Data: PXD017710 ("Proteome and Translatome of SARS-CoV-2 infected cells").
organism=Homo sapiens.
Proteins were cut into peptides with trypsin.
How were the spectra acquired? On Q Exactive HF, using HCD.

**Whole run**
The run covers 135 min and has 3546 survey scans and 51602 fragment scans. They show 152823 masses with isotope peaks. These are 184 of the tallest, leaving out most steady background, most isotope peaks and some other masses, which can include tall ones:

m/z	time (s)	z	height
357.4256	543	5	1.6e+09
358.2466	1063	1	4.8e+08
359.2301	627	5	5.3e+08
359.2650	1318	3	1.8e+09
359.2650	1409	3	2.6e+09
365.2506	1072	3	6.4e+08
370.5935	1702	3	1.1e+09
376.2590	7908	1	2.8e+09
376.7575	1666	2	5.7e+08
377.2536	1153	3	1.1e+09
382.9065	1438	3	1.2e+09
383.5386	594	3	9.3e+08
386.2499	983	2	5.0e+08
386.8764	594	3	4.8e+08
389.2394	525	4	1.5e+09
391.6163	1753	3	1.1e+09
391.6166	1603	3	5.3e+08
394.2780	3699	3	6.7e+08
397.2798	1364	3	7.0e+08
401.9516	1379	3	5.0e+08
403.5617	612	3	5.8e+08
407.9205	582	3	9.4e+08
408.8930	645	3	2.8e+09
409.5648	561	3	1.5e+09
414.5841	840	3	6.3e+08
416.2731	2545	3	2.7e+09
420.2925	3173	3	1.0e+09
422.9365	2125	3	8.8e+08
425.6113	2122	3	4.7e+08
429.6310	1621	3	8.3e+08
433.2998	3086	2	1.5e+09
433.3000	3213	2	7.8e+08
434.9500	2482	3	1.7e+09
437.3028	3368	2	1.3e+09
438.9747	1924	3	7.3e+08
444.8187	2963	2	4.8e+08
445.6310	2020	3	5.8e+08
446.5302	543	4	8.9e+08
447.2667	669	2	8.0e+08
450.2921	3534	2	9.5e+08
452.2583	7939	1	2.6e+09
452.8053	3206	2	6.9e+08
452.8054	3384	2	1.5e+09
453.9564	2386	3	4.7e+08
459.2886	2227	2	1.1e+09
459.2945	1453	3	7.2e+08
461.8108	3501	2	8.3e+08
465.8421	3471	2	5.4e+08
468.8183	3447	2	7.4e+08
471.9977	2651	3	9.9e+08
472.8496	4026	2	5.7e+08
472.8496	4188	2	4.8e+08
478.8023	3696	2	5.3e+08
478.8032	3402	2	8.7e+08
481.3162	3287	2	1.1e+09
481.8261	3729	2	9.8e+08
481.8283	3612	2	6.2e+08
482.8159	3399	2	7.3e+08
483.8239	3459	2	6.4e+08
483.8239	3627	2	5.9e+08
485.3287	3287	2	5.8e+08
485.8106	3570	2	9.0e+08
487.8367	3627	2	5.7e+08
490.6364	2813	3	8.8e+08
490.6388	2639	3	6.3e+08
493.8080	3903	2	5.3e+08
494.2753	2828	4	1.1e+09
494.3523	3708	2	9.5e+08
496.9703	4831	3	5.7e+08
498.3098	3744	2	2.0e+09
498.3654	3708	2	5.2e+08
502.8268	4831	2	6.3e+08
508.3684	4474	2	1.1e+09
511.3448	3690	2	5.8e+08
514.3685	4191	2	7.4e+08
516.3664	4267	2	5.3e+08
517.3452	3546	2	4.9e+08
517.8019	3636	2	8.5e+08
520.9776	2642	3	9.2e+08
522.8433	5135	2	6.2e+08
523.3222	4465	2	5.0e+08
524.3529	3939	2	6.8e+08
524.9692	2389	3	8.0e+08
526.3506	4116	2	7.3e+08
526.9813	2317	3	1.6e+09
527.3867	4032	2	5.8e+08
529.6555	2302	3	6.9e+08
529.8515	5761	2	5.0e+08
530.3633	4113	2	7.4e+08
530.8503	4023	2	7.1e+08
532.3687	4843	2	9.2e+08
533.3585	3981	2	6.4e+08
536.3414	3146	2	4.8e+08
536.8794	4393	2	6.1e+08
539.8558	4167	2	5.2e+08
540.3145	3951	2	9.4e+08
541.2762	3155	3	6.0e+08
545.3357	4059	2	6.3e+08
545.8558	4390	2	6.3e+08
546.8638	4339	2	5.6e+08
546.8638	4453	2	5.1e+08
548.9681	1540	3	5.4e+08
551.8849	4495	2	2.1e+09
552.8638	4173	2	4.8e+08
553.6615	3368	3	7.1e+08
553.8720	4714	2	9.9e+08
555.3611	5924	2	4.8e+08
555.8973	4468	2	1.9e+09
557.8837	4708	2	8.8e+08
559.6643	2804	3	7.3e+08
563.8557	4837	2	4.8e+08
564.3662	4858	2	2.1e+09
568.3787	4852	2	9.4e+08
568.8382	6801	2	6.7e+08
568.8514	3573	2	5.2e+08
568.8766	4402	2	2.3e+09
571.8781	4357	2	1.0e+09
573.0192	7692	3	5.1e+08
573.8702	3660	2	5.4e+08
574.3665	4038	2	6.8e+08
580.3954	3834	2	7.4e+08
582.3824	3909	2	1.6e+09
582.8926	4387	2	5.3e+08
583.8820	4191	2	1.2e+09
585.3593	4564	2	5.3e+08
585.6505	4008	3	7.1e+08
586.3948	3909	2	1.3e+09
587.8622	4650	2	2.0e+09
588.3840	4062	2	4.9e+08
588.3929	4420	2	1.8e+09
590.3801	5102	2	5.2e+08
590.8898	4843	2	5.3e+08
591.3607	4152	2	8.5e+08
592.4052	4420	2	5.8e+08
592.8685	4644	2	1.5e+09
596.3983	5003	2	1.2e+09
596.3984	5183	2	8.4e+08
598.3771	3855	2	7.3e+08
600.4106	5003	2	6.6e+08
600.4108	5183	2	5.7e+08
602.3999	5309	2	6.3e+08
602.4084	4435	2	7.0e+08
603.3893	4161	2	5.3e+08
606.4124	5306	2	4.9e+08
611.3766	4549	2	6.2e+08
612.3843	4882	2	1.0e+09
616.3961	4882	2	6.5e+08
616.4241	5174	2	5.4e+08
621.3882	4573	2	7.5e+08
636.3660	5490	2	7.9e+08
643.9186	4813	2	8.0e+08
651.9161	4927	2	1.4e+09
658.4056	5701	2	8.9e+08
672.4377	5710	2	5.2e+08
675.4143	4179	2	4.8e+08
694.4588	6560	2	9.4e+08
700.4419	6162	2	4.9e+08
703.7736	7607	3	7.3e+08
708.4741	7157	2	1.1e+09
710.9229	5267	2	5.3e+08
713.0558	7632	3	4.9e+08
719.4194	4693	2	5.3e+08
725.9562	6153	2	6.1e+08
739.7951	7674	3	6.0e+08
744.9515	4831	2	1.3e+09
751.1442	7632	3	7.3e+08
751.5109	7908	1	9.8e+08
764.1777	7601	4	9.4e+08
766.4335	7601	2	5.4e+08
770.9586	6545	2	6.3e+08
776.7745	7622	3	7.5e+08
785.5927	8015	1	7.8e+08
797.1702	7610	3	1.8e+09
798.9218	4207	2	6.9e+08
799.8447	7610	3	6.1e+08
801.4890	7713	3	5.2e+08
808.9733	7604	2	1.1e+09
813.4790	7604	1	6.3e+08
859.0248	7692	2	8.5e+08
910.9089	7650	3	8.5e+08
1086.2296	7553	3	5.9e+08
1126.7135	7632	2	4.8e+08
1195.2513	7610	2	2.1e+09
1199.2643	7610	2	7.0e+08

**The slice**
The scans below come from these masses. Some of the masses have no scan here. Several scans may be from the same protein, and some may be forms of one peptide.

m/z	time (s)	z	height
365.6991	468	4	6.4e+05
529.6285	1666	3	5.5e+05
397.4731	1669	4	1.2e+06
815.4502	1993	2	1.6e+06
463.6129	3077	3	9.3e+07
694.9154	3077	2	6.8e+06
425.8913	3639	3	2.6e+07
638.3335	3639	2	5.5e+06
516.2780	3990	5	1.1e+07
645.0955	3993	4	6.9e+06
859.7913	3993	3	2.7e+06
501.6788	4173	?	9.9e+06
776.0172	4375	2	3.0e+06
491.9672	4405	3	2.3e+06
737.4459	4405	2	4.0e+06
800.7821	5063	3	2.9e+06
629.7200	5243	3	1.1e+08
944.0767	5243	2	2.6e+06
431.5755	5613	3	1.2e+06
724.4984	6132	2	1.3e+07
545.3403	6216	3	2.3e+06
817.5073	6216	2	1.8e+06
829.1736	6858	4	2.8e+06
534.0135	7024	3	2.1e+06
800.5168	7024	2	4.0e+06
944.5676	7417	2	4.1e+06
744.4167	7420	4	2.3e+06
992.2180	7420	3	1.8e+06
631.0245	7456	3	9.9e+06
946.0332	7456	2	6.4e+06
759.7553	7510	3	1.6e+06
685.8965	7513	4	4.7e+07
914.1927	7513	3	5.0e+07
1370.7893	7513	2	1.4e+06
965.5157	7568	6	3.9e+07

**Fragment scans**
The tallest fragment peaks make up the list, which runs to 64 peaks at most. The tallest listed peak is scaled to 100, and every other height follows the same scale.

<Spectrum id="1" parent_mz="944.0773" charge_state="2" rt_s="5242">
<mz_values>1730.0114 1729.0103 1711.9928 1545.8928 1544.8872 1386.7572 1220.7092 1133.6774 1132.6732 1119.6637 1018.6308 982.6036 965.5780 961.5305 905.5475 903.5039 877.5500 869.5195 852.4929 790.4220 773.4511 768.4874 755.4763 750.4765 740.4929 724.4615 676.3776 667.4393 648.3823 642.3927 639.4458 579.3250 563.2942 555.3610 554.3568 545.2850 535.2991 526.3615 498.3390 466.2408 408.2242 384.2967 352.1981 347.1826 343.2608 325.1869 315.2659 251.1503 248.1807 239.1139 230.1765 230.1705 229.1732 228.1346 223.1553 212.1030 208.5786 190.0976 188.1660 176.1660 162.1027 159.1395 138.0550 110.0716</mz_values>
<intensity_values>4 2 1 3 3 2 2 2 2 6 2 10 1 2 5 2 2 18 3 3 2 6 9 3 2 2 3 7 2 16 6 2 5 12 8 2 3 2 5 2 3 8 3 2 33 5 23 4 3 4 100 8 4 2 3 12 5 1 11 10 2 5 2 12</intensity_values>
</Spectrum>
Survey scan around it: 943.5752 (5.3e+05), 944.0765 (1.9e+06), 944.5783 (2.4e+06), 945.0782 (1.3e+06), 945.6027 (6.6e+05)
Matched peaks:
905.55,y6
1018.63,y7 +I
1132.67,y8 +N
1544.89,y11 +QQR
343.26,b1 +(+229.16)-I
755.48,b4 +QQR
869.52,b5 +N
982.60,b6 +I
642.39,b9++ +TTV
852.49,b5-NH3
965.58,b6-NH3
230.17,intact tag
1133.68,y8 iso1
1545.89,y11 iso1
Possible peptides:
1. (+229.16)-IQQRNITTVVEK(+229.16): low, 55%
Source protein: Exocyst complex component 6 (EXOC6, Q8TAG9), if the peptide is right

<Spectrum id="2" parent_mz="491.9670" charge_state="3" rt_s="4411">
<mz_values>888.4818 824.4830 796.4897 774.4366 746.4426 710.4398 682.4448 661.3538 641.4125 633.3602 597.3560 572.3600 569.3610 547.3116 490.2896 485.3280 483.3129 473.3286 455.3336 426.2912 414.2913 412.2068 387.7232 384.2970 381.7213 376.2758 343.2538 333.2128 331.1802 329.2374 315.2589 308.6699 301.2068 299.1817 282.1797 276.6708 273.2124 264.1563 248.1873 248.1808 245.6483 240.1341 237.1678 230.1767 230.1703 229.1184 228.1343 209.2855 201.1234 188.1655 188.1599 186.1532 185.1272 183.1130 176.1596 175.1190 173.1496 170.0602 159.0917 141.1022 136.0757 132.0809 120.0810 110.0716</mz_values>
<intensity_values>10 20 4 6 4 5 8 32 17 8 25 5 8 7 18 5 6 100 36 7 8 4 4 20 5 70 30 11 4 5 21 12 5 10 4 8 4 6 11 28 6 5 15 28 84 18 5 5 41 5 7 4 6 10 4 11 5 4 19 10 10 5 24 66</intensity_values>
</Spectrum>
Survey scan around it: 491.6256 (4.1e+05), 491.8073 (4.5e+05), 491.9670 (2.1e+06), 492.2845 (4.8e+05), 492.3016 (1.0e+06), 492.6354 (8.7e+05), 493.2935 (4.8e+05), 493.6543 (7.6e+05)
Matched peaks:
376.28,y1 +K(+229.16)
473.33,y2 +P
237.17,y2++
343.25,b1 +(+229.16)-I
490.29,b2 +M(+15.99)
547.31,b3 +G
661.35,b4 +N
774.44,b5 +L
888.48,b6 +N
682.44,y4-H2O
426.29,b2-CH4SO
483.31,b3-CH4SO
597.36,b4-CH4SO
710.44,b5-CH4SO
824.48,b6-CH4SO
315.26,a1
633.36,a4
746.44,a5
230.17,intact tag
Possible peptides:
1. (+229.16)-IM(+15.99)GNLNLPK(+229.16): high, 99%
Source protein: Persulfide dioxygenase ETHE1, mitochondrial (ETHE1, O95571)

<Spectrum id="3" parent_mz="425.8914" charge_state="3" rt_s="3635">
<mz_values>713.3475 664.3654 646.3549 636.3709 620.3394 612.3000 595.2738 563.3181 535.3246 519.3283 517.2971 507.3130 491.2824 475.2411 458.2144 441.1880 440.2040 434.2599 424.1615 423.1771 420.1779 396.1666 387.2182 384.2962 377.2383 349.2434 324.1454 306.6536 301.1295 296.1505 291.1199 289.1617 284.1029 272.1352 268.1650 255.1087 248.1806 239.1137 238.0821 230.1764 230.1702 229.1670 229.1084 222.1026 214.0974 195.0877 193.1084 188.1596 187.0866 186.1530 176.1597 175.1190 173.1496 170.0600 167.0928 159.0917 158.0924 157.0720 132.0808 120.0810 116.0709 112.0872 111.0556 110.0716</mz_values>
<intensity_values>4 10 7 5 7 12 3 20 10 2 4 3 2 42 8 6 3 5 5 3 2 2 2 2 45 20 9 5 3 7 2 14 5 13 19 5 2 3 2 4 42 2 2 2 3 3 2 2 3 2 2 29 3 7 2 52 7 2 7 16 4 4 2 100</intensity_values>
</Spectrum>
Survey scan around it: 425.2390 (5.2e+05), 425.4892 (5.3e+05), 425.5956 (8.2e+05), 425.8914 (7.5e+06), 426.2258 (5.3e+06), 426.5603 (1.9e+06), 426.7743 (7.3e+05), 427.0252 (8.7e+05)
Matched peaks:
175.12,y1 +R
289.16,y2 +N
475.24,y3 +W
612.30,y4 +H
306.65,y4++
713.35,y5 +T
377.24,b1 +(+229.16)-F
563.32,b2 +W
664.37,b3 +T
158.09,y1-NH3
272.14,y2-NH3
458.21,y3-NH3
595.27,y4-NH3
646.35,b3-H2O
349.24,a1
535.32,a2
636.37,a3
239.11,internal-TH
296.15,internal-HW-CO
301.13,internal-WN
324.15,internal-HW
110.07,Imm-H
112.09,Imm-R-NH3
120.08,Imm-F
159.09,Imm-W
230.17,intact tag
Possible peptides:
1. (+229.16)-FWTHWNR: high, 99%
Source protein: Splicing factor 3A subunit 2 (SF3A2, Q15428)

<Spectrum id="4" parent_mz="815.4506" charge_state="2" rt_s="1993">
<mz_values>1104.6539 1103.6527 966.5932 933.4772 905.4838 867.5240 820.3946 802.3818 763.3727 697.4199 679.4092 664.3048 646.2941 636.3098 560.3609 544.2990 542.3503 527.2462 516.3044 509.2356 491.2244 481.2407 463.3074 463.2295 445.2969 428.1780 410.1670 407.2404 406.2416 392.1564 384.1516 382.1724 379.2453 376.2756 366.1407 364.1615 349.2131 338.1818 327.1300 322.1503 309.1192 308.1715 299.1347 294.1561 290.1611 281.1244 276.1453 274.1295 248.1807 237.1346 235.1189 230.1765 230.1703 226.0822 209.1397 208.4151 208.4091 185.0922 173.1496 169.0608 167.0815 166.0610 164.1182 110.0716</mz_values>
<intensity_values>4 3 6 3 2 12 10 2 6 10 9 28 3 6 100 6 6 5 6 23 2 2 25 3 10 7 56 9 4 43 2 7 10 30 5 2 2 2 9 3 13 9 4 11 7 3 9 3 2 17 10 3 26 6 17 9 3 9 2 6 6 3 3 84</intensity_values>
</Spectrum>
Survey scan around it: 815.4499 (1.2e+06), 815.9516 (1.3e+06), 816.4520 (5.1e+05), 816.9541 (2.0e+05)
Matched peaks: none made
Possible peptides: not identified

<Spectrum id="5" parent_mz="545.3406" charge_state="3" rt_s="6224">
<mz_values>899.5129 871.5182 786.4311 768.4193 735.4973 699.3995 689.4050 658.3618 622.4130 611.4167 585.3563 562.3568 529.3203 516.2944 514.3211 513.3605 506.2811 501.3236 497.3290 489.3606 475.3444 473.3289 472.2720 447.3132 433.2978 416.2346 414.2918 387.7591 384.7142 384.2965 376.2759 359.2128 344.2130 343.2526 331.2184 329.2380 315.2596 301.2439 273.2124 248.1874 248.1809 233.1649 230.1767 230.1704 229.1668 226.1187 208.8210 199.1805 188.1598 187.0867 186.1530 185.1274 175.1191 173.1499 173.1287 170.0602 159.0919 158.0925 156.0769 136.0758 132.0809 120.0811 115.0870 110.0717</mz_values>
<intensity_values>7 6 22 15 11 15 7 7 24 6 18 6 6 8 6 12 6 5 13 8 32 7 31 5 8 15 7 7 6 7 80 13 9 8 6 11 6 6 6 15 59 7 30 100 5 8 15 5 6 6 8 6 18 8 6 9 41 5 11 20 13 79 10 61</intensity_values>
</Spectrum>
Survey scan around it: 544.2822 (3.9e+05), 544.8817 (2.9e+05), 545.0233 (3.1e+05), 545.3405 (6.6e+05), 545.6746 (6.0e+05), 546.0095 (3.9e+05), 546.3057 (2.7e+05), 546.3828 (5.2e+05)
Matched peaks:
376.28,y1 +K(+229.16)
475.34,y2 +V
622.41,y3 +F
735.50,y4 +L
344.21,b1 +(+229.16)-N
472.27,b2 +Q
585.36,b3 +I
699.40,b4 +N
786.43,b5 +S
899.51,b6 +L
768.42,b5-H2O
871.52,a6
120.08,Imm-F
230.17,intact tag
Possible peptides:
1. (+229.16)-NQINSLLFVK(+229.16): high, 99%
Source protein: Sorting nexin-13 (SNX13, Q9Y5W8)

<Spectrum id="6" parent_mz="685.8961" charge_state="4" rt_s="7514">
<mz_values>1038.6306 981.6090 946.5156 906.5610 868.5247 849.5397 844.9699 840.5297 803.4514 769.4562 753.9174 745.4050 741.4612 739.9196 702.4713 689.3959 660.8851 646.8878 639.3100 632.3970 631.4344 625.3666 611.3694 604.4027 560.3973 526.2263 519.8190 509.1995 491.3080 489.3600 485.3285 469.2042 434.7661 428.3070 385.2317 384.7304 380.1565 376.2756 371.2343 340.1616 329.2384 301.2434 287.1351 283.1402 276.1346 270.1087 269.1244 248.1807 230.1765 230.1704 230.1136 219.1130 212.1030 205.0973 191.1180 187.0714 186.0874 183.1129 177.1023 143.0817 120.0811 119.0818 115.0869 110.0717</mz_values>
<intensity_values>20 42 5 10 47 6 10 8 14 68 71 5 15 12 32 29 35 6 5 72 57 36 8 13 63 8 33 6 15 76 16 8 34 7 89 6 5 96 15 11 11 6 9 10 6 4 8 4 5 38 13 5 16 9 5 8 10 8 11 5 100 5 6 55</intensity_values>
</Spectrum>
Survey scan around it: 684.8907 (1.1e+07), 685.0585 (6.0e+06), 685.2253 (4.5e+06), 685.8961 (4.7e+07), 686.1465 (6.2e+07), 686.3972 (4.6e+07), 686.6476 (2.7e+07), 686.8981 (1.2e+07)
Matched peaks:
376.28,y1 +K(+229.16)
489.36,y2 +L
560.40,y3 +A
631.43,y4 +A
702.47,y5 +A
849.54,y6 +F
906.56,y7 +G
329.24,b1 +(+229.16)-V
428.31,b2 +V
485.33,b3 +G
632.40,b4 +F
769.46,b5 +H
385.23,b5++
868.52,b6 +V
434.77,b6++
981.61,b7 +L
491.31,b7++
1038.63,b8 +G
519.82,b8++
625.37,b10++ +PN
660.89,b11++ +A
689.40,b12++ +G
753.92,b13++ +E
803.45,b14++ +V
946.52,b17++ +TQG
745.41,b13-NH3++
844.97,b15-H2O++
301.24,a1
604.40,a4
741.46,a5
840.53,a6
115.09,internal-AA-CO
143.08,internal-AA
177.10,internal-GF-CO
186.09,internal-NA
187.07,internal-GE
191.12,internal-FA-CO
205.10,internal-GF
212.10,internal-PN
219.11,internal-FA
230.11,internal-TQ
269.12,internal-GPN
276.13,internal-GFA
283.14,internal-PNA
287.14,internal-TQG
340.16,internal-GPNA
469.20,internal-PNAGE
110.07,Imm-H
120.08,Imm-F
230.17,intact tag
Possible peptides:
1. (+229.16)-VVGFHVLGPNAGEVTQGFAAALK(+229.16): high, 99%
Source protein: Thioredoxin reductase 1, cytoplasmic (TXNRD1, Q16881)

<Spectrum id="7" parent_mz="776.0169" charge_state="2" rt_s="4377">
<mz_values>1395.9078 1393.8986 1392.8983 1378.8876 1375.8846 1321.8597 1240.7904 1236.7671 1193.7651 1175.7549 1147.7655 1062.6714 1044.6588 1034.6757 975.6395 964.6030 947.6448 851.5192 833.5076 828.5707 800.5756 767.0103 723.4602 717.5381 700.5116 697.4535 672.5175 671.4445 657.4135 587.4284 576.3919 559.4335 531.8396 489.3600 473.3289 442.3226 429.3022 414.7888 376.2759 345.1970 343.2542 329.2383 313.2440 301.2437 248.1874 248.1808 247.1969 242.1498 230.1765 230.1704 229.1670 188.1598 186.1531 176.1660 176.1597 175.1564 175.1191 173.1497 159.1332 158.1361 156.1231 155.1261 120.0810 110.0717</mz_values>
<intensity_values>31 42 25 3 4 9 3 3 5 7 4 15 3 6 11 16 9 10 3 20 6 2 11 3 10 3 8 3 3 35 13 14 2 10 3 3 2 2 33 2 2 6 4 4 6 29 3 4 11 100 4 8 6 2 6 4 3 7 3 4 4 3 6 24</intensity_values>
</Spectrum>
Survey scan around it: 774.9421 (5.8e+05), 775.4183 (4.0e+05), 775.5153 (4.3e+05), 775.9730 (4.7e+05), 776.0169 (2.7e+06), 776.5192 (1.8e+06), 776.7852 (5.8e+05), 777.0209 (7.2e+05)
Matched peaks:
376.28,y1 +K(+229.16)
489.36,y2 +L
576.39,y3 +S
723.46,y4 +F
851.52,y5 +Q
964.60,y6 +L
587.43,b1 +(+229.16)-K(+229.16)
700.51,b2 +L
828.57,b3 +Q
975.64,b4 +F
1062.67,b5 +S
531.84,b5++
1175.75,b6 +L
833.51,y5-H2O
1044.66,b5-H2O
559.43,a1
672.52,a2
800.58,a3
947.64,a4
1034.68,a5
1147.77,a6
767.01,precursor-H2O++
120.08,Imm-F
230.17,intact tag
Possible peptides:
1. (+229.16)-K(+229.16)LQFSLK(+229.16): high, 99%
Source protein: Transcription factor BTF3 (BTF3, P20290)

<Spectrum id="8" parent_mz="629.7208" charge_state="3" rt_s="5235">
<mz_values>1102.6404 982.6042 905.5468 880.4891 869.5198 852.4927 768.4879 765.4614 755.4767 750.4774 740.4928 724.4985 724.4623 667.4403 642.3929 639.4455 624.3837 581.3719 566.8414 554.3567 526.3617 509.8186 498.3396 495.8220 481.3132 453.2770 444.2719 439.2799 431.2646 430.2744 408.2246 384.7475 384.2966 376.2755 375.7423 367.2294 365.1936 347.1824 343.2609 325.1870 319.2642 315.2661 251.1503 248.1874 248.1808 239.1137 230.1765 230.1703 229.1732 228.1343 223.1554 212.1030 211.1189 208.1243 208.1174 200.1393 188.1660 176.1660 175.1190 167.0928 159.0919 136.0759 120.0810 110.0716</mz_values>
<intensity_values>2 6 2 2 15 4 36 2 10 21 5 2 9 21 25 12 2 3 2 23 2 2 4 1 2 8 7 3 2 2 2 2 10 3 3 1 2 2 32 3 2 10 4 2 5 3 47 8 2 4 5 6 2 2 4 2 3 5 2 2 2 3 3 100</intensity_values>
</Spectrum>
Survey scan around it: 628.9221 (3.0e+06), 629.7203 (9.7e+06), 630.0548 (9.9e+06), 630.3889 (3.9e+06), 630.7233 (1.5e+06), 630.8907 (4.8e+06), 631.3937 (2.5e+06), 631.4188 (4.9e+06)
Matched peaks:
376.28,y1 +K(+229.16)
905.55,y6
453.28,y6++
509.82,y7++ +I
566.84,y8++ +N
343.26,b1 +(+229.16)-I
755.48,b4 +QQR
869.52,b5 +N
982.60,b6 +I
642.39,b9++ +TTV
444.27,y6-H2O++
581.37,b3-H2O
852.49,b5-NH3
230.17,intact tag
Possible peptides:
1. (+229.16)-IQQRNITTVVEK(+229.16): low, 40%
Source protein: Exocyst complex component 6 (EXOC6, Q8TAG9), if the peptide is right

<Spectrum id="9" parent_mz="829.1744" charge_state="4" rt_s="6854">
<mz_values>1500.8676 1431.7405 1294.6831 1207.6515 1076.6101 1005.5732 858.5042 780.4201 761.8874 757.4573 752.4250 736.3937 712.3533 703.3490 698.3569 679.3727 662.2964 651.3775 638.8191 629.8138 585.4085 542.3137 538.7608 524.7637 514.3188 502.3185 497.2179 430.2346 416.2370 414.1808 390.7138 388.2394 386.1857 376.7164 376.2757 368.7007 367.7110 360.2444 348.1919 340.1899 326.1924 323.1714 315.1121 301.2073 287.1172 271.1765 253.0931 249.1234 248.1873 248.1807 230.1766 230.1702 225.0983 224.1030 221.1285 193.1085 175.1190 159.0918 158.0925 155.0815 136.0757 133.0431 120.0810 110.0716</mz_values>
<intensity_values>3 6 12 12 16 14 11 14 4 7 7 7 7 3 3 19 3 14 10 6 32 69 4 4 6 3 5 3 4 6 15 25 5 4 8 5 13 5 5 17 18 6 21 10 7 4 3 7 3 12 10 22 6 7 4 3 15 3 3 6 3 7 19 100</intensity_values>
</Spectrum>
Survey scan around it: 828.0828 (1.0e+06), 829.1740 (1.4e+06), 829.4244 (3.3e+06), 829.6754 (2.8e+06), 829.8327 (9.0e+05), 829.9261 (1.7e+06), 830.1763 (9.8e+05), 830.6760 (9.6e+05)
Matched peaks:
175.12,y1 +R
585.41,y5
757.46,y7 +GD
858.50,y8 +T
1005.57,y9 +F
1076.61,y10 +A
1207.65,y11 +M
1294.68,y12 +S
1431.74,y13 +H
301.21,b1 +(+229.16)-A
388.24,b2 +S
542.31,b4 +PG
679.37,b5 +H
340.19,b5++
780.42,b6 +T
390.71,b6++
158.09,y1-NH3
271.18,y2-NH3
430.23,b7-H2O++
538.76,b9-H2O++
638.82,b11-H2O++
712.35,b12-H2O++
761.89,b13-H2O++
360.24,a2
514.32,a4
651.38,a5
752.43,a6
155.08,internal-PG
221.13,internal-TF-CO
225.10,internal-HS
249.12,internal-TF
253.09,internal-DH
315.11,internal-PGC(+57.02)
348.19,internal-VTF
414.18,internal-PGC(+57.02)V
662.30,internal-PGC(+57.02)VTF
110.07,Imm-H
120.08,Imm-F
133.04,Imm-C(cam)
230.17,intact tag
Possible peptides:
1. (+229.16)-ASPGHTPGC(+57.02)VTFVLNDHSMAFTGDALLIR: high, 99%
Source protein: Persulfide dioxygenase ETHE1, mitochondrial (ETHE1, O95571)

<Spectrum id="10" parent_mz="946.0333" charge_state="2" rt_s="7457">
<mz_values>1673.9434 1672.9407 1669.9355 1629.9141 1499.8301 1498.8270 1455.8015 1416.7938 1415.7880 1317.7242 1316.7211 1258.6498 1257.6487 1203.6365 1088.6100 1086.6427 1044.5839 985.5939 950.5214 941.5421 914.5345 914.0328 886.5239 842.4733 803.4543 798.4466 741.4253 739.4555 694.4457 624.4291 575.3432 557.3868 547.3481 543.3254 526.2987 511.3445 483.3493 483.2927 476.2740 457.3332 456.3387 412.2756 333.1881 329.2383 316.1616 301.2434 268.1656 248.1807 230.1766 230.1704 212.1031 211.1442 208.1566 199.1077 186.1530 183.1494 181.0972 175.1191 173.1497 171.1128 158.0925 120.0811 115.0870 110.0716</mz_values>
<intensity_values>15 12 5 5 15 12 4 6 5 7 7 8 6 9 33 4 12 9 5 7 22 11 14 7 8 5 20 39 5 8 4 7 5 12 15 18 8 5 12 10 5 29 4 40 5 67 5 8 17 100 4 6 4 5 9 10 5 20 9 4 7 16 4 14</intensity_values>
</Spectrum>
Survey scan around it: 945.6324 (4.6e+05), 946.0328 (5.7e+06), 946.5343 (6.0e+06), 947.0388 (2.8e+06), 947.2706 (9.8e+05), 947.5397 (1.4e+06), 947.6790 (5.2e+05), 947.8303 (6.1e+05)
Matched peaks:
175.12,y1 +R
333.19,y3 +GT
543.33,y5 +PL
741.43,y7 +PT
842.47,y8 +T
941.54,y9 +V
1088.61,y10 +F
1203.64,y11 +D
1316.72,y12 +L
1415.79,y13 +V
329.24,b1 +(+229.16)-V
476.27,b2 +M(+15.99)
575.34,b3 +V
803.45,b5 +LD
950.52,b6 +F
158.09,y1-NH3
316.16,y3-NH3
526.30,y5-NH3
1498.83,y14-CH4SO
412.28,b2-CH4SO
511.34,b3-CH4SO
624.43,b4-CH4SO
739.46,b5-CH4SO
886.52,b6-CH4SO
985.59,b7-CH4SO
1086.64,b8-CH4SO
301.24,a1
547.35,a3
914.03,precursor-CH4SO++
268.17,internal-PLG
120.08,Imm-F
230.17,intact tag
914.53,precursor-CH4SO++ iso1
1317.72,y12 iso1
1416.79,y13 iso1
1499.83,y14-CH4SO iso1
Possible peptides:
1. (+229.16)-VM(+15.99)VLDFVTPTPLGTR: high, 99%
Source protein: Thioredoxin reductase 1, cytoplasmic (TXNRD1, Q16881)

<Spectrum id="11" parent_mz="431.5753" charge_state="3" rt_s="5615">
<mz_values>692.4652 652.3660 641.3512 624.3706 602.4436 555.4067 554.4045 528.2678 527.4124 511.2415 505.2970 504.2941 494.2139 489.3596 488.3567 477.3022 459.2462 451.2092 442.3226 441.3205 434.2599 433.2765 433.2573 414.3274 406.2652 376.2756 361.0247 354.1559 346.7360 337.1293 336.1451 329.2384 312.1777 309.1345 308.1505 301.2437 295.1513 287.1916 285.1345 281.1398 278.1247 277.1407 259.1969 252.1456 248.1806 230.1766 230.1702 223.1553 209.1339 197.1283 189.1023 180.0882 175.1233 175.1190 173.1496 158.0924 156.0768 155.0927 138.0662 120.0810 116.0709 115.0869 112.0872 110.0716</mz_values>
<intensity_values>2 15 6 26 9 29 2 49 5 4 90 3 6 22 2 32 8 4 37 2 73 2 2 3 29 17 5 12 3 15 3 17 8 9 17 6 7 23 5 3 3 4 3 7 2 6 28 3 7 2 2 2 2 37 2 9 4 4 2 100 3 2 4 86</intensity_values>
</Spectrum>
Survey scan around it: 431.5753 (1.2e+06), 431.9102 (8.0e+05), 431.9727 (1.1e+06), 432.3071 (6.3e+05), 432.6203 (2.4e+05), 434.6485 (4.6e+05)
Matched peaks:
175.12,y1 +R
312.18,y2 +H
459.25,y3 +F
528.27,y4 +S(-18.01)
641.35,y5 +I
287.19,b1 +(+229.16)-G
434.26,b2 +F
505.30,b3 +A
652.37,b4 +F
158.09,y1-NH3
295.15,y2-NH3
511.24,y4-NH3
259.20,a1
406.27,a2
477.30,a3
624.37,a4
285.13,internal-FH
336.15,internal-S(-18.01)FH-H2O
354.16,internal-S(-18.01)FH
110.07,Imm-H
112.09,Imm-R-NH3
120.08,Imm-F
230.17,intact tag
Possible peptides:
1. (+229.16)-GFAFIS(-18.01)FHR: fairly high, 90%
Source protein: Eukaryotic translation initiation factor 3 subunit G (EIF3G, O75821)

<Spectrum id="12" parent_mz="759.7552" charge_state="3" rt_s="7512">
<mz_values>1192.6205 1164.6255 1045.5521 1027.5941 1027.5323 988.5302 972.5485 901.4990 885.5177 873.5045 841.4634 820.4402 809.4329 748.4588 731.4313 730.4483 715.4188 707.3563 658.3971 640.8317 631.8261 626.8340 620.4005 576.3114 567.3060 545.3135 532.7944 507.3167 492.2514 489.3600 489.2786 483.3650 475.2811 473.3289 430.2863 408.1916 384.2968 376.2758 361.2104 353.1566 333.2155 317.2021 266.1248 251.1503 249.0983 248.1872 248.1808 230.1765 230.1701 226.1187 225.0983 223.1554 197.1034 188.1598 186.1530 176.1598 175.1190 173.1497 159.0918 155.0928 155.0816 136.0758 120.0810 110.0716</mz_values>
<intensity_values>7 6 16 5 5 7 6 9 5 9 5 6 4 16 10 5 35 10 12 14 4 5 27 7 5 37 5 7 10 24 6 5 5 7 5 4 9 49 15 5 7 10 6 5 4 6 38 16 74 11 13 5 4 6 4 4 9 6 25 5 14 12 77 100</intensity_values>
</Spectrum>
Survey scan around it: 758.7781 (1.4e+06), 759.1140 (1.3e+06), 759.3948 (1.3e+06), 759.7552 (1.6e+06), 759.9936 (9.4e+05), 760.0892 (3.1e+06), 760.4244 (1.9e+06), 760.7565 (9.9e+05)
Matched peaks:
376.28,y1 +K(+229.16)
489.36,y2 +L
620.40,y3 +M
748.46,y4 +Q
885.52,y5 +H
972.55,y6 +S
317.20,b1 +(+229.16)-S
430.29,b2 +I
545.31,b3 +D
658.40,b4 +L
715.42,b5 +G
901.50,b6 +W
988.53,b7 +S
1045.55,b8 +G
1192.62,b9 +F
730.45,y4-H2O
731.43,y4-NH3
1027.53,b8-H2O
873.50,a6
1164.63,a9
197.10,internal-SH-CO
225.10,internal-SH
266.12,internal-HQ
353.16,internal-SHQ
110.07,Imm-H
120.08,Imm-F
159.09,Imm-W
230.17,intact tag
Possible peptides:
1. (+229.16)-SIDLGWSGFISHQMLK(+229.16): high, 99%
Source protein: Meprin A subunit alpha (MEP1A, Q16819)

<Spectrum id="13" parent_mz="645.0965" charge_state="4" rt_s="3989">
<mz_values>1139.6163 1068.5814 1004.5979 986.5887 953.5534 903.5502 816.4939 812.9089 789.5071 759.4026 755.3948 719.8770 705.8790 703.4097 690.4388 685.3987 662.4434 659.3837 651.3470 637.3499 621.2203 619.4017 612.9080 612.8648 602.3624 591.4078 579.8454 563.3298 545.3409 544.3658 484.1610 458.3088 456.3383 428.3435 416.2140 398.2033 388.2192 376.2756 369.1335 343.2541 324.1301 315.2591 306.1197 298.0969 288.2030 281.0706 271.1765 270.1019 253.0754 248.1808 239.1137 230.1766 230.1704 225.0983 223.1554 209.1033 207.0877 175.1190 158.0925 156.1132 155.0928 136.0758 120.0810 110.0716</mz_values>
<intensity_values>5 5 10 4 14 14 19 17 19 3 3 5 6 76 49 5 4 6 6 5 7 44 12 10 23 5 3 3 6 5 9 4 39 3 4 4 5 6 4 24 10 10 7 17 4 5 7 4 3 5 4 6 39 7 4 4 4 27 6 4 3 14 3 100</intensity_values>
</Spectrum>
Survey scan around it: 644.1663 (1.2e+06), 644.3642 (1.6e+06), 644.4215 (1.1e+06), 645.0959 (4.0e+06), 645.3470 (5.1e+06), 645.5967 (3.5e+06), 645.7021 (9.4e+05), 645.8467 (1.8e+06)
Matched peaks:
175.12,y1 +R
288.20,y2 +L
458.31,y4 +GL
545.34,y5 +S
602.36,y6 +G
703.41,y7 +T
816.49,y8 +I
953.55,y9 +H
1068.58,y10 +D
1139.62,y11 +A
343.25,b1 +(+229.16)-L
456.34,b2 +L
619.40,b3 +Y
690.44,b4 +A
789.51,b5 +V
903.55,b6 +N
1004.60,b7 +T
651.35,b9++ +HC(+57.02)
719.88,b10++ +H
755.39,b11++ +A
812.91,b12++ +D
158.09,y1-NH3
271.18,y2-NH3
685.40,y7-H2O
986.59,b7-H2O
315.26,a1
428.34,a2
591.41,a3
662.44,a4
209.10,internal-HA
239.11,internal-TH
270.10,internal-HC(+57.02)-CO
298.10,internal-HC(+57.02)
324.13,internal-HAD
369.13,internal-C(+57.02)HA
484.16,internal-C(+57.02)HAD
110.07,Imm-H
136.08,Imm-Y
230.17,intact tag
Possible peptides:
1. (+229.16)-LLYAVNTHC(+57.02)HADHITGSGLLR: high, 99%
Source protein: Persulfide dioxygenase ETHE1, mitochondrial (ETHE1, O95571)

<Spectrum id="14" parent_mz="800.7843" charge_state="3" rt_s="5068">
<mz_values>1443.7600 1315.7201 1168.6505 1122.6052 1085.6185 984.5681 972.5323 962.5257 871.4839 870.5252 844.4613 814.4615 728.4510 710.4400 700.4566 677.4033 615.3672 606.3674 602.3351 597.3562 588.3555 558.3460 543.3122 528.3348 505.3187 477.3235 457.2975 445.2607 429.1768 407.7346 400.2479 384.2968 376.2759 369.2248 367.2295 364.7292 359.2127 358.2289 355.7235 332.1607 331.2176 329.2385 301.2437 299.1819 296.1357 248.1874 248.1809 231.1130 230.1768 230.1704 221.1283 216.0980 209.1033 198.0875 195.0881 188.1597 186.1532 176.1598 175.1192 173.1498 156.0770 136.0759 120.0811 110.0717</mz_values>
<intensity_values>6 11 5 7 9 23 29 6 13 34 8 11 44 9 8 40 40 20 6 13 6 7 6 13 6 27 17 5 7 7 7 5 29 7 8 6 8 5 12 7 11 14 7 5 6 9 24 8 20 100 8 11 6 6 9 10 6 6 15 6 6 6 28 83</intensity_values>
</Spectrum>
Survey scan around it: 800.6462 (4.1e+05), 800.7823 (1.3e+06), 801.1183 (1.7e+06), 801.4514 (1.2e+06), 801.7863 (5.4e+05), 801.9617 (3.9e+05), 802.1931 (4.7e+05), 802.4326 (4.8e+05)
Matched peaks:
376.28,y1 +K(+229.16)
477.32,y2 +T
606.37,y3 +E
677.40,y4 +A
814.46,y5 +H
407.73,y5++
871.48,y6 +G
972.53,y7 +T
543.31,y8++ +I
1168.65,y9 +T(-18.01)
329.24,b1 +(+229.16)-V
457.30,b2 +Q
528.33,b3 +A
615.37,b4 +S
728.45,b5 +L
870.53,b7 +AA
984.57,b8 +N
1085.62,b9 +T
1315.72,b11 +FT(-18.01)
588.36,y3-H2O
597.36,b4-H2O
710.44,b5-H2O
301.24,a1
700.46,a5
195.09,internal-GH
198.09,internal-NT-H2O
209.10,internal-HA
216.10,internal-NT
231.11,internal-FT(-18.01)
296.14,internal-TGH
332.16,internal-TFT(-18.01)
110.07,Imm-H
120.08,Imm-F
230.17,intact tag
Possible peptides:
1. (+229.16)-VQASLAANTFT(-18.01)ITGHAETK(+229.16): medium, 75%
2. (+229.16)-VQASLAANT(-18.01)FTITGHAETK(+229.16): very low, 10%
The site of the modification is ambiguous.
Source protein: Transcription factor BTF3 (BTF3, P20290)

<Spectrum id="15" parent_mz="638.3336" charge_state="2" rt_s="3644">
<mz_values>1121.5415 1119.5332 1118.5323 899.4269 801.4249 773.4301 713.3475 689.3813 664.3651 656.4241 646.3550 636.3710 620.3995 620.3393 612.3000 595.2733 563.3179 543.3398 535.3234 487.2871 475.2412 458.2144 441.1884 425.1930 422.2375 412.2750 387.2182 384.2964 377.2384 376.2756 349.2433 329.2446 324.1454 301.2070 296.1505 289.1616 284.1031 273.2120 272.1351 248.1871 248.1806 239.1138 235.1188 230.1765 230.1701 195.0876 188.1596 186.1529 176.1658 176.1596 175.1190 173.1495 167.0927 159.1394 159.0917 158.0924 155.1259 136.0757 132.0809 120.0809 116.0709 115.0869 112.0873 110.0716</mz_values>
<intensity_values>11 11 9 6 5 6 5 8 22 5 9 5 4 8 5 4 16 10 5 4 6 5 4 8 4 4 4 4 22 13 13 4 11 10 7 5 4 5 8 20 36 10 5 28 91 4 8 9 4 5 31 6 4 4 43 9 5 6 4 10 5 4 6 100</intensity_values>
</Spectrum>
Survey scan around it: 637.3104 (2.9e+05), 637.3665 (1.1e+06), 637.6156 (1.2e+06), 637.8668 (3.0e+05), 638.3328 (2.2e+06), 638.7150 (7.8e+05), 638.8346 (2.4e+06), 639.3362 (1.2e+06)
Same neutral mass as scan 3, at another charge and at about the same time. Recurring here: scan 3's b1, b2, b3, y1, y2, y3, y4 and y5.
Matched peaks:
175.12,y1 +R
289.16,y2 +N
475.24,y3 +W
612.30,y4 +H
713.35,y5 +T
899.43,y6 +W
377.24,b1 +(+229.16)-F
563.32,b2 +W
664.37,b3 +T
801.42,b4 +H
158.09,y1-NH3
272.14,y2-NH3
458.21,y3-NH3
595.27,y4-NH3
646.36,b3-H2O
349.24,a1
535.32,a2
636.37,a3
773.43,a4
239.11,internal-TH
296.15,internal-HW-CO
324.15,internal-HW
425.19,internal-WTH
110.07,Imm-H
112.09,Imm-R-NH3
120.08,Imm-F
159.09,Imm-W
230.17,intact tag
Possible peptides:
1. (+229.16)-FWTHWNR: high, 99%
Source protein: Splicing factor 3A subunit 2 (SF3A2, Q15428)

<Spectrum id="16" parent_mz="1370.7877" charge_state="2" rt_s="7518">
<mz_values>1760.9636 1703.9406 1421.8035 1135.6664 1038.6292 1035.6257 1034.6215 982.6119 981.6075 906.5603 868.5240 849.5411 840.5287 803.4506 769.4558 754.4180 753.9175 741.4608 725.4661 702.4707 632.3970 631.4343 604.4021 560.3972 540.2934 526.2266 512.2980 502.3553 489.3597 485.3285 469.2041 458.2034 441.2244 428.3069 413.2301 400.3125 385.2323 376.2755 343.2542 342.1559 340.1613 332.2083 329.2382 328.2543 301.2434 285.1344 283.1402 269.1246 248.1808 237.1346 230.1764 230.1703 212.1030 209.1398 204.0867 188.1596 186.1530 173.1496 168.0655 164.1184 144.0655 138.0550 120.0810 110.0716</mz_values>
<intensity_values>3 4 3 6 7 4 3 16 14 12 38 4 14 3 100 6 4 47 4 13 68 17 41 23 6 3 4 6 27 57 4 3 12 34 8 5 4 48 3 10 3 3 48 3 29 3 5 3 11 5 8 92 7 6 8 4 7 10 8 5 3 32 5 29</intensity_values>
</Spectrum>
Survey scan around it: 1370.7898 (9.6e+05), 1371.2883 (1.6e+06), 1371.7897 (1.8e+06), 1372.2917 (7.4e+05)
The same neutral mass as scan 6, in a different charge state and at about the same time. The peaks in common include scan 6's b14++, y1, y2, y3, y4, y5, y6 and y7.
Matched peaks:
376.28,y1 +K(+229.16)
489.36,y2 +L
560.40,y3 +A
631.43,y4 +A
702.47,y5 +A
849.54,y6 +F
906.56,y7 +G
1034.62,y8 +Q
329.24,b1 +(+229.16)-V
428.31,b2 +V
485.33,b3 +G
632.40,b4 +F
769.46,b5 +H
868.52,b6 +V
981.61,b7 +L
1038.63,b8 +G
753.92,b13++
803.45,b14++ +V
301.24,a1
400.31,a2
604.40,a4
741.46,a5
840.53,a6
209.14,internal-HV-CO
212.10,internal-PN
237.13,internal-HV
269.12,internal-GPN
283.14,internal-PNA
285.13,internal-FH
340.16,internal-GPNA
342.16,internal-GFH
441.22,internal-VGFH
469.20,internal-PNAGE
110.07,Imm-H
120.08,Imm-F
230.17,intact tag
754.42,b13++ iso1
982.61,b7 iso1
1035.63,y8 iso1
Possible peptides:
1. (+229.16)-VVGFHVLGPNAGEVTQGFAAALK(+229.16): high, 99%
Source protein: Thioredoxin reductase 1, cytoplasmic (TXNRD1, Q16881)

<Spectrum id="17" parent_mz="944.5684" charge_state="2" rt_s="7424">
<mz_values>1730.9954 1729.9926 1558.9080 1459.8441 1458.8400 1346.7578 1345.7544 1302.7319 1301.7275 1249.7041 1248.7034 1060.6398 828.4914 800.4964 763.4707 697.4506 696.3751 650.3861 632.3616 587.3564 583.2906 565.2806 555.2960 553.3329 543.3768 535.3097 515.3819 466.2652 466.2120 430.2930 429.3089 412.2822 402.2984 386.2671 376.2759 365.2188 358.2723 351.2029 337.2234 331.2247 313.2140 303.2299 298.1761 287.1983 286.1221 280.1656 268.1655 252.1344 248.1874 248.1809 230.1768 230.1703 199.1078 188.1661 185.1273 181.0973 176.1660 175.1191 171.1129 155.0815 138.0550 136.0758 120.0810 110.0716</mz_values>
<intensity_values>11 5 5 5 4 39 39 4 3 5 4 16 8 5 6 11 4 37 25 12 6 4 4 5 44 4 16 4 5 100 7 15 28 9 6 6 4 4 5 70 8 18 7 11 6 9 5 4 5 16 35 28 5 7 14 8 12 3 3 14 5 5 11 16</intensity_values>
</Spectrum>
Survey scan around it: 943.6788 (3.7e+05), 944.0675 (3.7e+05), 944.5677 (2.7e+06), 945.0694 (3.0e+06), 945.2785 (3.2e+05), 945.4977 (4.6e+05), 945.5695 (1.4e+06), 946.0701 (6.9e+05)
Matched peaks: none made
Possible peptides: unassigned

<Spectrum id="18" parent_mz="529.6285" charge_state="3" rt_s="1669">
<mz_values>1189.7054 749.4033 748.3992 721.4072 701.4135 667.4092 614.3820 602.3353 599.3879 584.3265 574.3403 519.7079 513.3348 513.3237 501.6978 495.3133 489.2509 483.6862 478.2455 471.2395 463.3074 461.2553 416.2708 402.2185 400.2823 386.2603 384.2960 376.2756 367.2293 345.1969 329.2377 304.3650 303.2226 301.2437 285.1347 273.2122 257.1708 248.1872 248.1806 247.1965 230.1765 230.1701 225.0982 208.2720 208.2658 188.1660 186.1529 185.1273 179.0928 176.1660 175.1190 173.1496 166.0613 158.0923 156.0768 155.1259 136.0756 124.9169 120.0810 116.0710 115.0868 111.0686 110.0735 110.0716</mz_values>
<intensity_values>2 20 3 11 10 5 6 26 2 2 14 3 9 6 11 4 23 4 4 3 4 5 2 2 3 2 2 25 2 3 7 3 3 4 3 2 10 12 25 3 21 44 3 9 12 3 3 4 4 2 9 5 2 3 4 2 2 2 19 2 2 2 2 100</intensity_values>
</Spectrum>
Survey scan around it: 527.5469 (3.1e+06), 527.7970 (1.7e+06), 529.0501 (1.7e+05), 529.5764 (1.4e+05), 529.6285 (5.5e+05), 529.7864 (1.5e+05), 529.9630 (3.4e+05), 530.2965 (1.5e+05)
Matched peaks:
376.28,y1 +K(+229.16)
513.33,y2 +H
257.17,y2++
614.38,y3 +T
701.41,y4 +S
345.20,b1 +(+229.16)-D
402.22,b2 +G
489.25,b3 +S
602.34,b4 +L
749.40,b5 +F
471.24,b3-H2O
584.33,b4-H2O
478.25,b7-H2O++
461.26,a3
574.34,a4
721.41,a5
225.10,internal-HS
285.13,internal-FH
110.07,Imm-H
120.08,Imm-F
230.17,intact tag
Possible peptides:
1. (+229.16)-DGSLFHSTHK(+229.16): high, 99%
Source protein: Peptidyl-prolyl cis-trans isomerase FKBP14 (FKBP14, Q9NWM8)

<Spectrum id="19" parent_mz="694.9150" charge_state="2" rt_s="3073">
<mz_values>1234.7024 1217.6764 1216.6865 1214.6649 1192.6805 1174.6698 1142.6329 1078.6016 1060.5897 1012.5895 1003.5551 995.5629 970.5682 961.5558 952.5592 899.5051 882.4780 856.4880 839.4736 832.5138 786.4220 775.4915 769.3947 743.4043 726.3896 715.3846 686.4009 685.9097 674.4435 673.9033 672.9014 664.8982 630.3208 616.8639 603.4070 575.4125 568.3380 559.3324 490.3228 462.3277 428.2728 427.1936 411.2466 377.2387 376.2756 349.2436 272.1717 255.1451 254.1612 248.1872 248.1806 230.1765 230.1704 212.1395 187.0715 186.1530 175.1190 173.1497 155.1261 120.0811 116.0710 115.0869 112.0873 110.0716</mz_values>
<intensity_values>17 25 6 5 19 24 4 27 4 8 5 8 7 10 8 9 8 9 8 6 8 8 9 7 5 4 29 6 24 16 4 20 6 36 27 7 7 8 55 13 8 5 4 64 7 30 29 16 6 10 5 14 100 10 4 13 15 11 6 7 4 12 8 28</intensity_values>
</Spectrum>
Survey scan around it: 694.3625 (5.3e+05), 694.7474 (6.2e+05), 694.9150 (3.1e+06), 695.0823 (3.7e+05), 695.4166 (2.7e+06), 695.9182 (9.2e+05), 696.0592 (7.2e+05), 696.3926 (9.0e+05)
Matched peaks:
175.12,y1 +R
272.17,y2 +P
428.27,y3 +R
715.38,y6 +TGE
786.42,y7 +A
899.51,y8 +I
1012.59,y9 +L
377.24,b1 +(+229.16)-F
490.32,b2 +L
603.41,b3 +I
674.44,b4 +A
775.49,b5 +T
832.51,b6 +G
961.56,b7 +E
559.33,b8++ +R
254.16,y2-H2O
255.15,y2-NH3
411.25,y3-NH3
769.39,y7-NH3
882.48,y8-NH3
995.56,y9-NH3
349.24,a1
462.33,a2
575.41,a3
685.91,precursor-H2O++
686.40,precursor-NH3++
187.07,internal-GE
112.09,Imm-R-NH3
120.08,Imm-F
230.17,intact tag
Possible peptides:
1. (+229.16)-FLIATGERPR: high, 99%
Source protein: Thioredoxin reductase 1, cytoplasmic (TXNRD1, Q16881)

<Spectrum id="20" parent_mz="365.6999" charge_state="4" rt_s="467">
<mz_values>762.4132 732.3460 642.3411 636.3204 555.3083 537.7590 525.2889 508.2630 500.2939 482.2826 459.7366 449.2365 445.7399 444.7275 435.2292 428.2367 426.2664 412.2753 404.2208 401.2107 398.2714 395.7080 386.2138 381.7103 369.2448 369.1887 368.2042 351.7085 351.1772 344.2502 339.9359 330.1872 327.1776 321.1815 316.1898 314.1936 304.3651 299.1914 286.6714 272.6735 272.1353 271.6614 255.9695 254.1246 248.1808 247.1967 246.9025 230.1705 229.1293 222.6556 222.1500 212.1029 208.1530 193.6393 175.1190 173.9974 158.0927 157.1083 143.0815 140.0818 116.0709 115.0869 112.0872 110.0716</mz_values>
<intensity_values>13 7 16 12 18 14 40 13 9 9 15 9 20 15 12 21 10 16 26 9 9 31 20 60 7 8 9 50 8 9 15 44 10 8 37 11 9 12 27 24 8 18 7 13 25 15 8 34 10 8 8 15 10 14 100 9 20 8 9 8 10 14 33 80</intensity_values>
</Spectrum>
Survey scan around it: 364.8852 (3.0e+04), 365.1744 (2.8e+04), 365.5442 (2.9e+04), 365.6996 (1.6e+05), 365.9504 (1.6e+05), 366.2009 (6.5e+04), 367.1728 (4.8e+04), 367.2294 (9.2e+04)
Matched peaks:
175.12,y1 +R
271.66,y4++ +PNR
401.21,y6++ +MQ
444.73,y7++ +S
537.76,y9++ +GE
193.64,b1++ +(+229.16)-R
222.15,b2++ +G
286.67,b3++ +E
330.19,b4++ +S
395.71,b5++ +M
459.74,b6++ +Q
508.26,b7++ +P
157.11,y1-H2O
158.09,y1-NH3
314.19,y2-NH3
428.24,y3-NH3
525.29,y4-NH3
327.18,y5-NH3++
426.27,b2-NH3
555.31,b3-NH3
642.34,b4-NH3
321.18,b4-H2O++
368.20,internal-PNR
112.09,Imm-R-NH3
230.17,intact tag
Possible peptides:
1. (+229.16)-RGESMQPNRR: high, 99%
Source protein: Eukaryotic translation initiation factor 3 subunit G (EIF3G, O75821)

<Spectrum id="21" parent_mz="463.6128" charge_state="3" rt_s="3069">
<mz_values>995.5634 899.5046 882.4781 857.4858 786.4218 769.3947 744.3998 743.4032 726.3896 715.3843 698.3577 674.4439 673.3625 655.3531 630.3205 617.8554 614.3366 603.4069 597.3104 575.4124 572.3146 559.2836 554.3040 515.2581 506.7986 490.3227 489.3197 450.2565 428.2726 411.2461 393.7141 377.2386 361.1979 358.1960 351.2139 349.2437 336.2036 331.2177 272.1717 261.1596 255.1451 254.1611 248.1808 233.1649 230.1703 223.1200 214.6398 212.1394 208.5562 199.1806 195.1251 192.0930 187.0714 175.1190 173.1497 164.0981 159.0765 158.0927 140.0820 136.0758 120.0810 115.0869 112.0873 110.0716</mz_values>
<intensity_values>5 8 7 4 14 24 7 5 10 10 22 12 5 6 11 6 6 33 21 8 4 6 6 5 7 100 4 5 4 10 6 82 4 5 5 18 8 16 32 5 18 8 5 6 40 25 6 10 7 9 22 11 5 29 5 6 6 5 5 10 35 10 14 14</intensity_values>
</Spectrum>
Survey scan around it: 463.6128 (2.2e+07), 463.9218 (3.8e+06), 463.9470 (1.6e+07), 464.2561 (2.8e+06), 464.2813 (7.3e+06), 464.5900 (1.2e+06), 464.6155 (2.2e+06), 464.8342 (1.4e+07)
The same neutral mass as scan 19, in a different charge state and at about the same time. Recurring here: scan 19's b3, b4, y1, y2, y3, y6, y7 and y8.
Matched peaks:
175.12,y1 +R
272.17,y2 +P
428.27,y3 +R
214.64,y3++
614.34,y5 +GE
715.38,y6 +T
358.20,y6++
786.42,y7 +A
393.71,y7++
899.50,y8 +I
450.26,y8++
506.80,y9++ +L
377.24,b1 +(+229.16)-F
490.32,b2 +L
603.41,b3 +I
674.44,b4 +A
158.09,y1-NH3
254.16,y2-H2O
255.15,y2-NH3
411.25,y3-NH3
597.31,y5-NH3
698.36,y6-NH3
769.39,y7-NH3
882.48,y8-NH3
995.56,y9-NH3
349.24,a1
575.41,a3
159.08,internal-TG
187.07,internal-GE
112.09,Imm-R-NH3
120.08,Imm-F
230.17,intact tag
Possible peptides:
1. (+229.16)-FLIATGERPR: high, 99%
Source protein: Thioredoxin reductase 1, cytoplasmic (TXNRD1, Q16881)

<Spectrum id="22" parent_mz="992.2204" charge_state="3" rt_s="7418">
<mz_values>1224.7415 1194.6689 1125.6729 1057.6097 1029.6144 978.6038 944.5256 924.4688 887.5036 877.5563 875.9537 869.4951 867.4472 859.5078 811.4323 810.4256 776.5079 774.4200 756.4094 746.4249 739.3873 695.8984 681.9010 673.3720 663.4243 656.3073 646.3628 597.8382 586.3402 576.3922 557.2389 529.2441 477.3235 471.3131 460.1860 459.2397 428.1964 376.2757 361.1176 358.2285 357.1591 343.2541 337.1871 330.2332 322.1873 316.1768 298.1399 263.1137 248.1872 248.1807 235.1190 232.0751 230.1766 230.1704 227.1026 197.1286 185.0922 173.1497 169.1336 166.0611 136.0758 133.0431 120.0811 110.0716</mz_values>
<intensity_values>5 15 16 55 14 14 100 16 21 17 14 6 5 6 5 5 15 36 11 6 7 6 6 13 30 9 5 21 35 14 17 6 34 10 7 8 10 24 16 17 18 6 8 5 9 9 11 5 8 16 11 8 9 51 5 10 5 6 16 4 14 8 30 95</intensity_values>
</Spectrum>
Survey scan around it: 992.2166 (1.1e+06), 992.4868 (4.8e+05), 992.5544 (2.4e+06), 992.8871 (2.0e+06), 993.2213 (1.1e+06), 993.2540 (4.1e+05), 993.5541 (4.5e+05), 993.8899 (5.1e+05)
Matched peaks:
376.28,y1 +K(+229.16)
477.32,y2 +T
576.39,y3 +V
663.42,y4 +S
776.51,y5 +L
877.56,y6 +T
978.60,y7 +T
1125.67,y8 +F
1224.74,y9 +V
358.23,b1 +(+229.16)-Q
471.31,b2 +L
586.34,b3 +D
673.37,b4 +S
774.42,b5 +T
887.50,b6 +I
944.53,b7 +G
1057.61,b8 +I
1194.67,b9 +H
597.84,b9++
646.36,b10++ +P
695.90,b11++ +V
811.43,b13++ +C(+57.02)A
875.95,b14++ +E
756.41,b5-H2O
869.50,b6-H2O
867.45,b14-NH3++
330.23,a1
746.42,a5
859.51,a6
1029.61,a8
169.13,internal-PV-CO
197.13,internal-PV
232.08,internal-C(+57.02)A
235.12,internal-HP
357.16,internal-PVC(+57.02)
361.12,internal-C(+57.02)AE
428.20,internal-PVC(+57.02)A
460.19,internal-VC(+57.02)AE
557.24,internal-PVC(+57.02)AE
656.31,internal-PVC(+57.02)AEV
110.07,Imm-H
120.08,Imm-F
133.04,Imm-C(cam)
230.17,intact tag
Possible peptides:
1. (+229.16)-QLDSTIGIHPVC(+57.02)AEVFTTLSVTK(+229.16): high, 99%
Source protein: Thioredoxin reductase 1, cytoplasmic (TXNRD1, Q16881)

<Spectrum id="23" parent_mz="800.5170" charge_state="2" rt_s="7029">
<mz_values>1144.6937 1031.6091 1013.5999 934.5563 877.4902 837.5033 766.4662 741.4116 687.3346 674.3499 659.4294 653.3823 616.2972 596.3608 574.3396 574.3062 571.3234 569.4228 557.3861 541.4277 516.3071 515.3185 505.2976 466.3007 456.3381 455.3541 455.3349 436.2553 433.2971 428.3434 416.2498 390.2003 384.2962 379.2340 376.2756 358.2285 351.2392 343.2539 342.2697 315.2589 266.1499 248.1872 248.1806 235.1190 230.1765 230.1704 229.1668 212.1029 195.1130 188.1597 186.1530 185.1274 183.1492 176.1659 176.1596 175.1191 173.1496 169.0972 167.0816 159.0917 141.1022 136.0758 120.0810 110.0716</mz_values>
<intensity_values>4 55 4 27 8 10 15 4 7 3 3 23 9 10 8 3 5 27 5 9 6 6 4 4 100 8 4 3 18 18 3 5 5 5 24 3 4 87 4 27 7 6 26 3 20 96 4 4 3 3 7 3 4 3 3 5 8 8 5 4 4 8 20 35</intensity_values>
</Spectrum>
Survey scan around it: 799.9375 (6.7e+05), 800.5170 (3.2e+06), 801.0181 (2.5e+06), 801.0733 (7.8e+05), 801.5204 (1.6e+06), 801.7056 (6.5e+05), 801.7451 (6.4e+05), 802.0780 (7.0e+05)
Matched peaks:
376.28,y1 +K(+229.16)
433.30,y2 +G
596.36,y3 +Y
653.38,y4 +G
766.47,y5 +L
837.50,y6 +A
934.56,y7 +P
1031.61,y8 +P
516.31,y8++
1144.69,y9 +I
343.25,b1 +(+229.16)-L
456.34,b2 +I
569.42,b3 +I
315.26,a1
428.34,a2
541.43,a3
141.10,internal-PA-CO
169.10,internal-PA
185.13,internal-AL
195.11,internal-PP
266.15,internal-PPA
379.23,internal-IPPA
436.26,internal-PPALG
136.08,Imm-Y
230.17,intact tag
Possible peptides:
1. (+229.16)-LIIPPALGYGK(+229.16): high, 99%
Source protein: Peptidyl-prolyl cis-trans isomerase FKBP14 (FKBP14, Q9NWM8)

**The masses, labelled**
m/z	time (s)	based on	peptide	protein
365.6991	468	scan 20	(+229.16)-RGESMQPNRR	EIF3G
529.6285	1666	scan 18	(+229.16)-DGSLFHSTHK(+229.16)	FKBP14
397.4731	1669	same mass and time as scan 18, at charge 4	(+229.16)-DGSLFHSTHK(+229.16)	FKBP14
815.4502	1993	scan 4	unlabelled	-
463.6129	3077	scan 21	(+229.16)-FLIATGERPR	TXNRD1
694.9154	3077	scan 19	(+229.16)-FLIATGERPR	TXNRD1
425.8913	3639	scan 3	(+229.16)-FWTHWNR	SF3A2
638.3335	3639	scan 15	(+229.16)-FWTHWNR	SF3A2
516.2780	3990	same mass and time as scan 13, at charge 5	(+229.16)-LLYAVNTHC(+57.02)HADHITGSGLLR	ETHE1
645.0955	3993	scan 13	(+229.16)-LLYAVNTHC(+57.02)HADHITGSGLLR	ETHE1
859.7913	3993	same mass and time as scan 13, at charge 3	(+229.16)-LLYAVNTHC(+57.02)HADHITGSGLLR	ETHE1
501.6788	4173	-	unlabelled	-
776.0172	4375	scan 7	(+229.16)-K(+229.16)LQFSLK(+229.16)	BTF3
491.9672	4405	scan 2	(+229.16)-IM(+15.99)GNLNLPK(+229.16)	ETHE1
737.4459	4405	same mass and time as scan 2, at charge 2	(+229.16)-IM(+15.99)GNLNLPK(+229.16)	ETHE1
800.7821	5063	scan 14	(+229.16)-VQASLAANTFT(-18.01)ITGHAETK(+229.16) (site uncertain)	BTF3
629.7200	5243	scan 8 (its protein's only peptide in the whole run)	(+229.16)-IQQRNITTVVEK(+229.16) (only a guess)	EXOC6, if the peptide is right (rests on one peptide)
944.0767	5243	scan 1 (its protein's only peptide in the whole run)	(+229.16)-IQQRNITTVVEK(+229.16) (uncertain)	EXOC6, if the peptide is right (rests on one peptide)
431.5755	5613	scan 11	(+229.16)-GFAFIS(-18.01)FHR	EIF3G
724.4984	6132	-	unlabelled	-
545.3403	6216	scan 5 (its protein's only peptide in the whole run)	(+229.16)-NQINSLLFVK(+229.16)	SNX13 (rests on one peptide)
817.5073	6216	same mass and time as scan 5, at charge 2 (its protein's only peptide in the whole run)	(+229.16)-NQINSLLFVK(+229.16)	SNX13 (rests on one peptide)
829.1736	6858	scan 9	(+229.16)-ASPGHTPGC(+57.02)VTFVLNDHSMAFTGDALLIR	ETHE1
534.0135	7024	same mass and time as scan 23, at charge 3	(+229.16)-LIIPPALGYGK(+229.16)	FKBP14
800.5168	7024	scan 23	(+229.16)-LIIPPALGYGK(+229.16)	FKBP14
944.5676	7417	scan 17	unlabelled	-
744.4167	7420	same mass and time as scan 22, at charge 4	(+229.16)-QLDSTIGIHPVC(+57.02)AEVFTTLSVTK(+229.16)	TXNRD1
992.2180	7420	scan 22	(+229.16)-QLDSTIGIHPVC(+57.02)AEVFTTLSVTK(+229.16)	TXNRD1
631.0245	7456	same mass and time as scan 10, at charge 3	(+229.16)-VM(+15.99)VLDFVTPTPLGTR	TXNRD1
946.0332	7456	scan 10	(+229.16)-VM(+15.99)VLDFVTPTPLGTR	TXNRD1
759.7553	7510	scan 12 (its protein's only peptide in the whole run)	(+229.16)-SIDLGWSGFISHQMLK(+229.16)	MEP1A (rests on one peptide)
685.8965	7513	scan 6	(+229.16)-VVGFHVLGPNAGEVTQGFAAALK(+229.16)	TXNRD1
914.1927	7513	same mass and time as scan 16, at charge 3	(+229.16)-VVGFHVLGPNAGEVTQGFAAALK(+229.16)	TXNRD1
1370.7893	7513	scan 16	(+229.16)-VVGFHVLGPNAGEVTQGFAAALK(+229.16)	TXNRD1
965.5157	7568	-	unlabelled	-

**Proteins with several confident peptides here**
- Scans 2, 9 and 13: 3 peptides of Persulfide dioxygenase ETHE1, mitochondrial (ETHE1, O95571). These scans cover residues 72-92, 131-159 and 225-233 of its 254 residues.
- Scans 6, 10, 16, 19, 21 and 22: 4 peptides of Thioredoxin reductase 1, cytoplasmic (TXNRD1, Q16881). These scans cover residues 188-202, 307-316, 585-607 and 614-636 of its 649 residues.
- Scans 7 and 14: 2 peptides of Transcription factor BTF3 (BTF3, P20290). These scans cover residues 87-93 and 123-141 of its 206 residues.
- Scans 11 and 20: 2 peptides of Eukaryotic translation initiation factor 3 subunit G (EIF3G, O75821). These scans cover residues 225-234 and 281-289 of its 320 residues.
- Scans 18 and 23: 2 peptides of Peptidyl-prolyl cis-trans isomerase FKBP14 (FKBP14, Q9NWM8). These scans cover residues 59-68 and 103-113 of its 211 residues.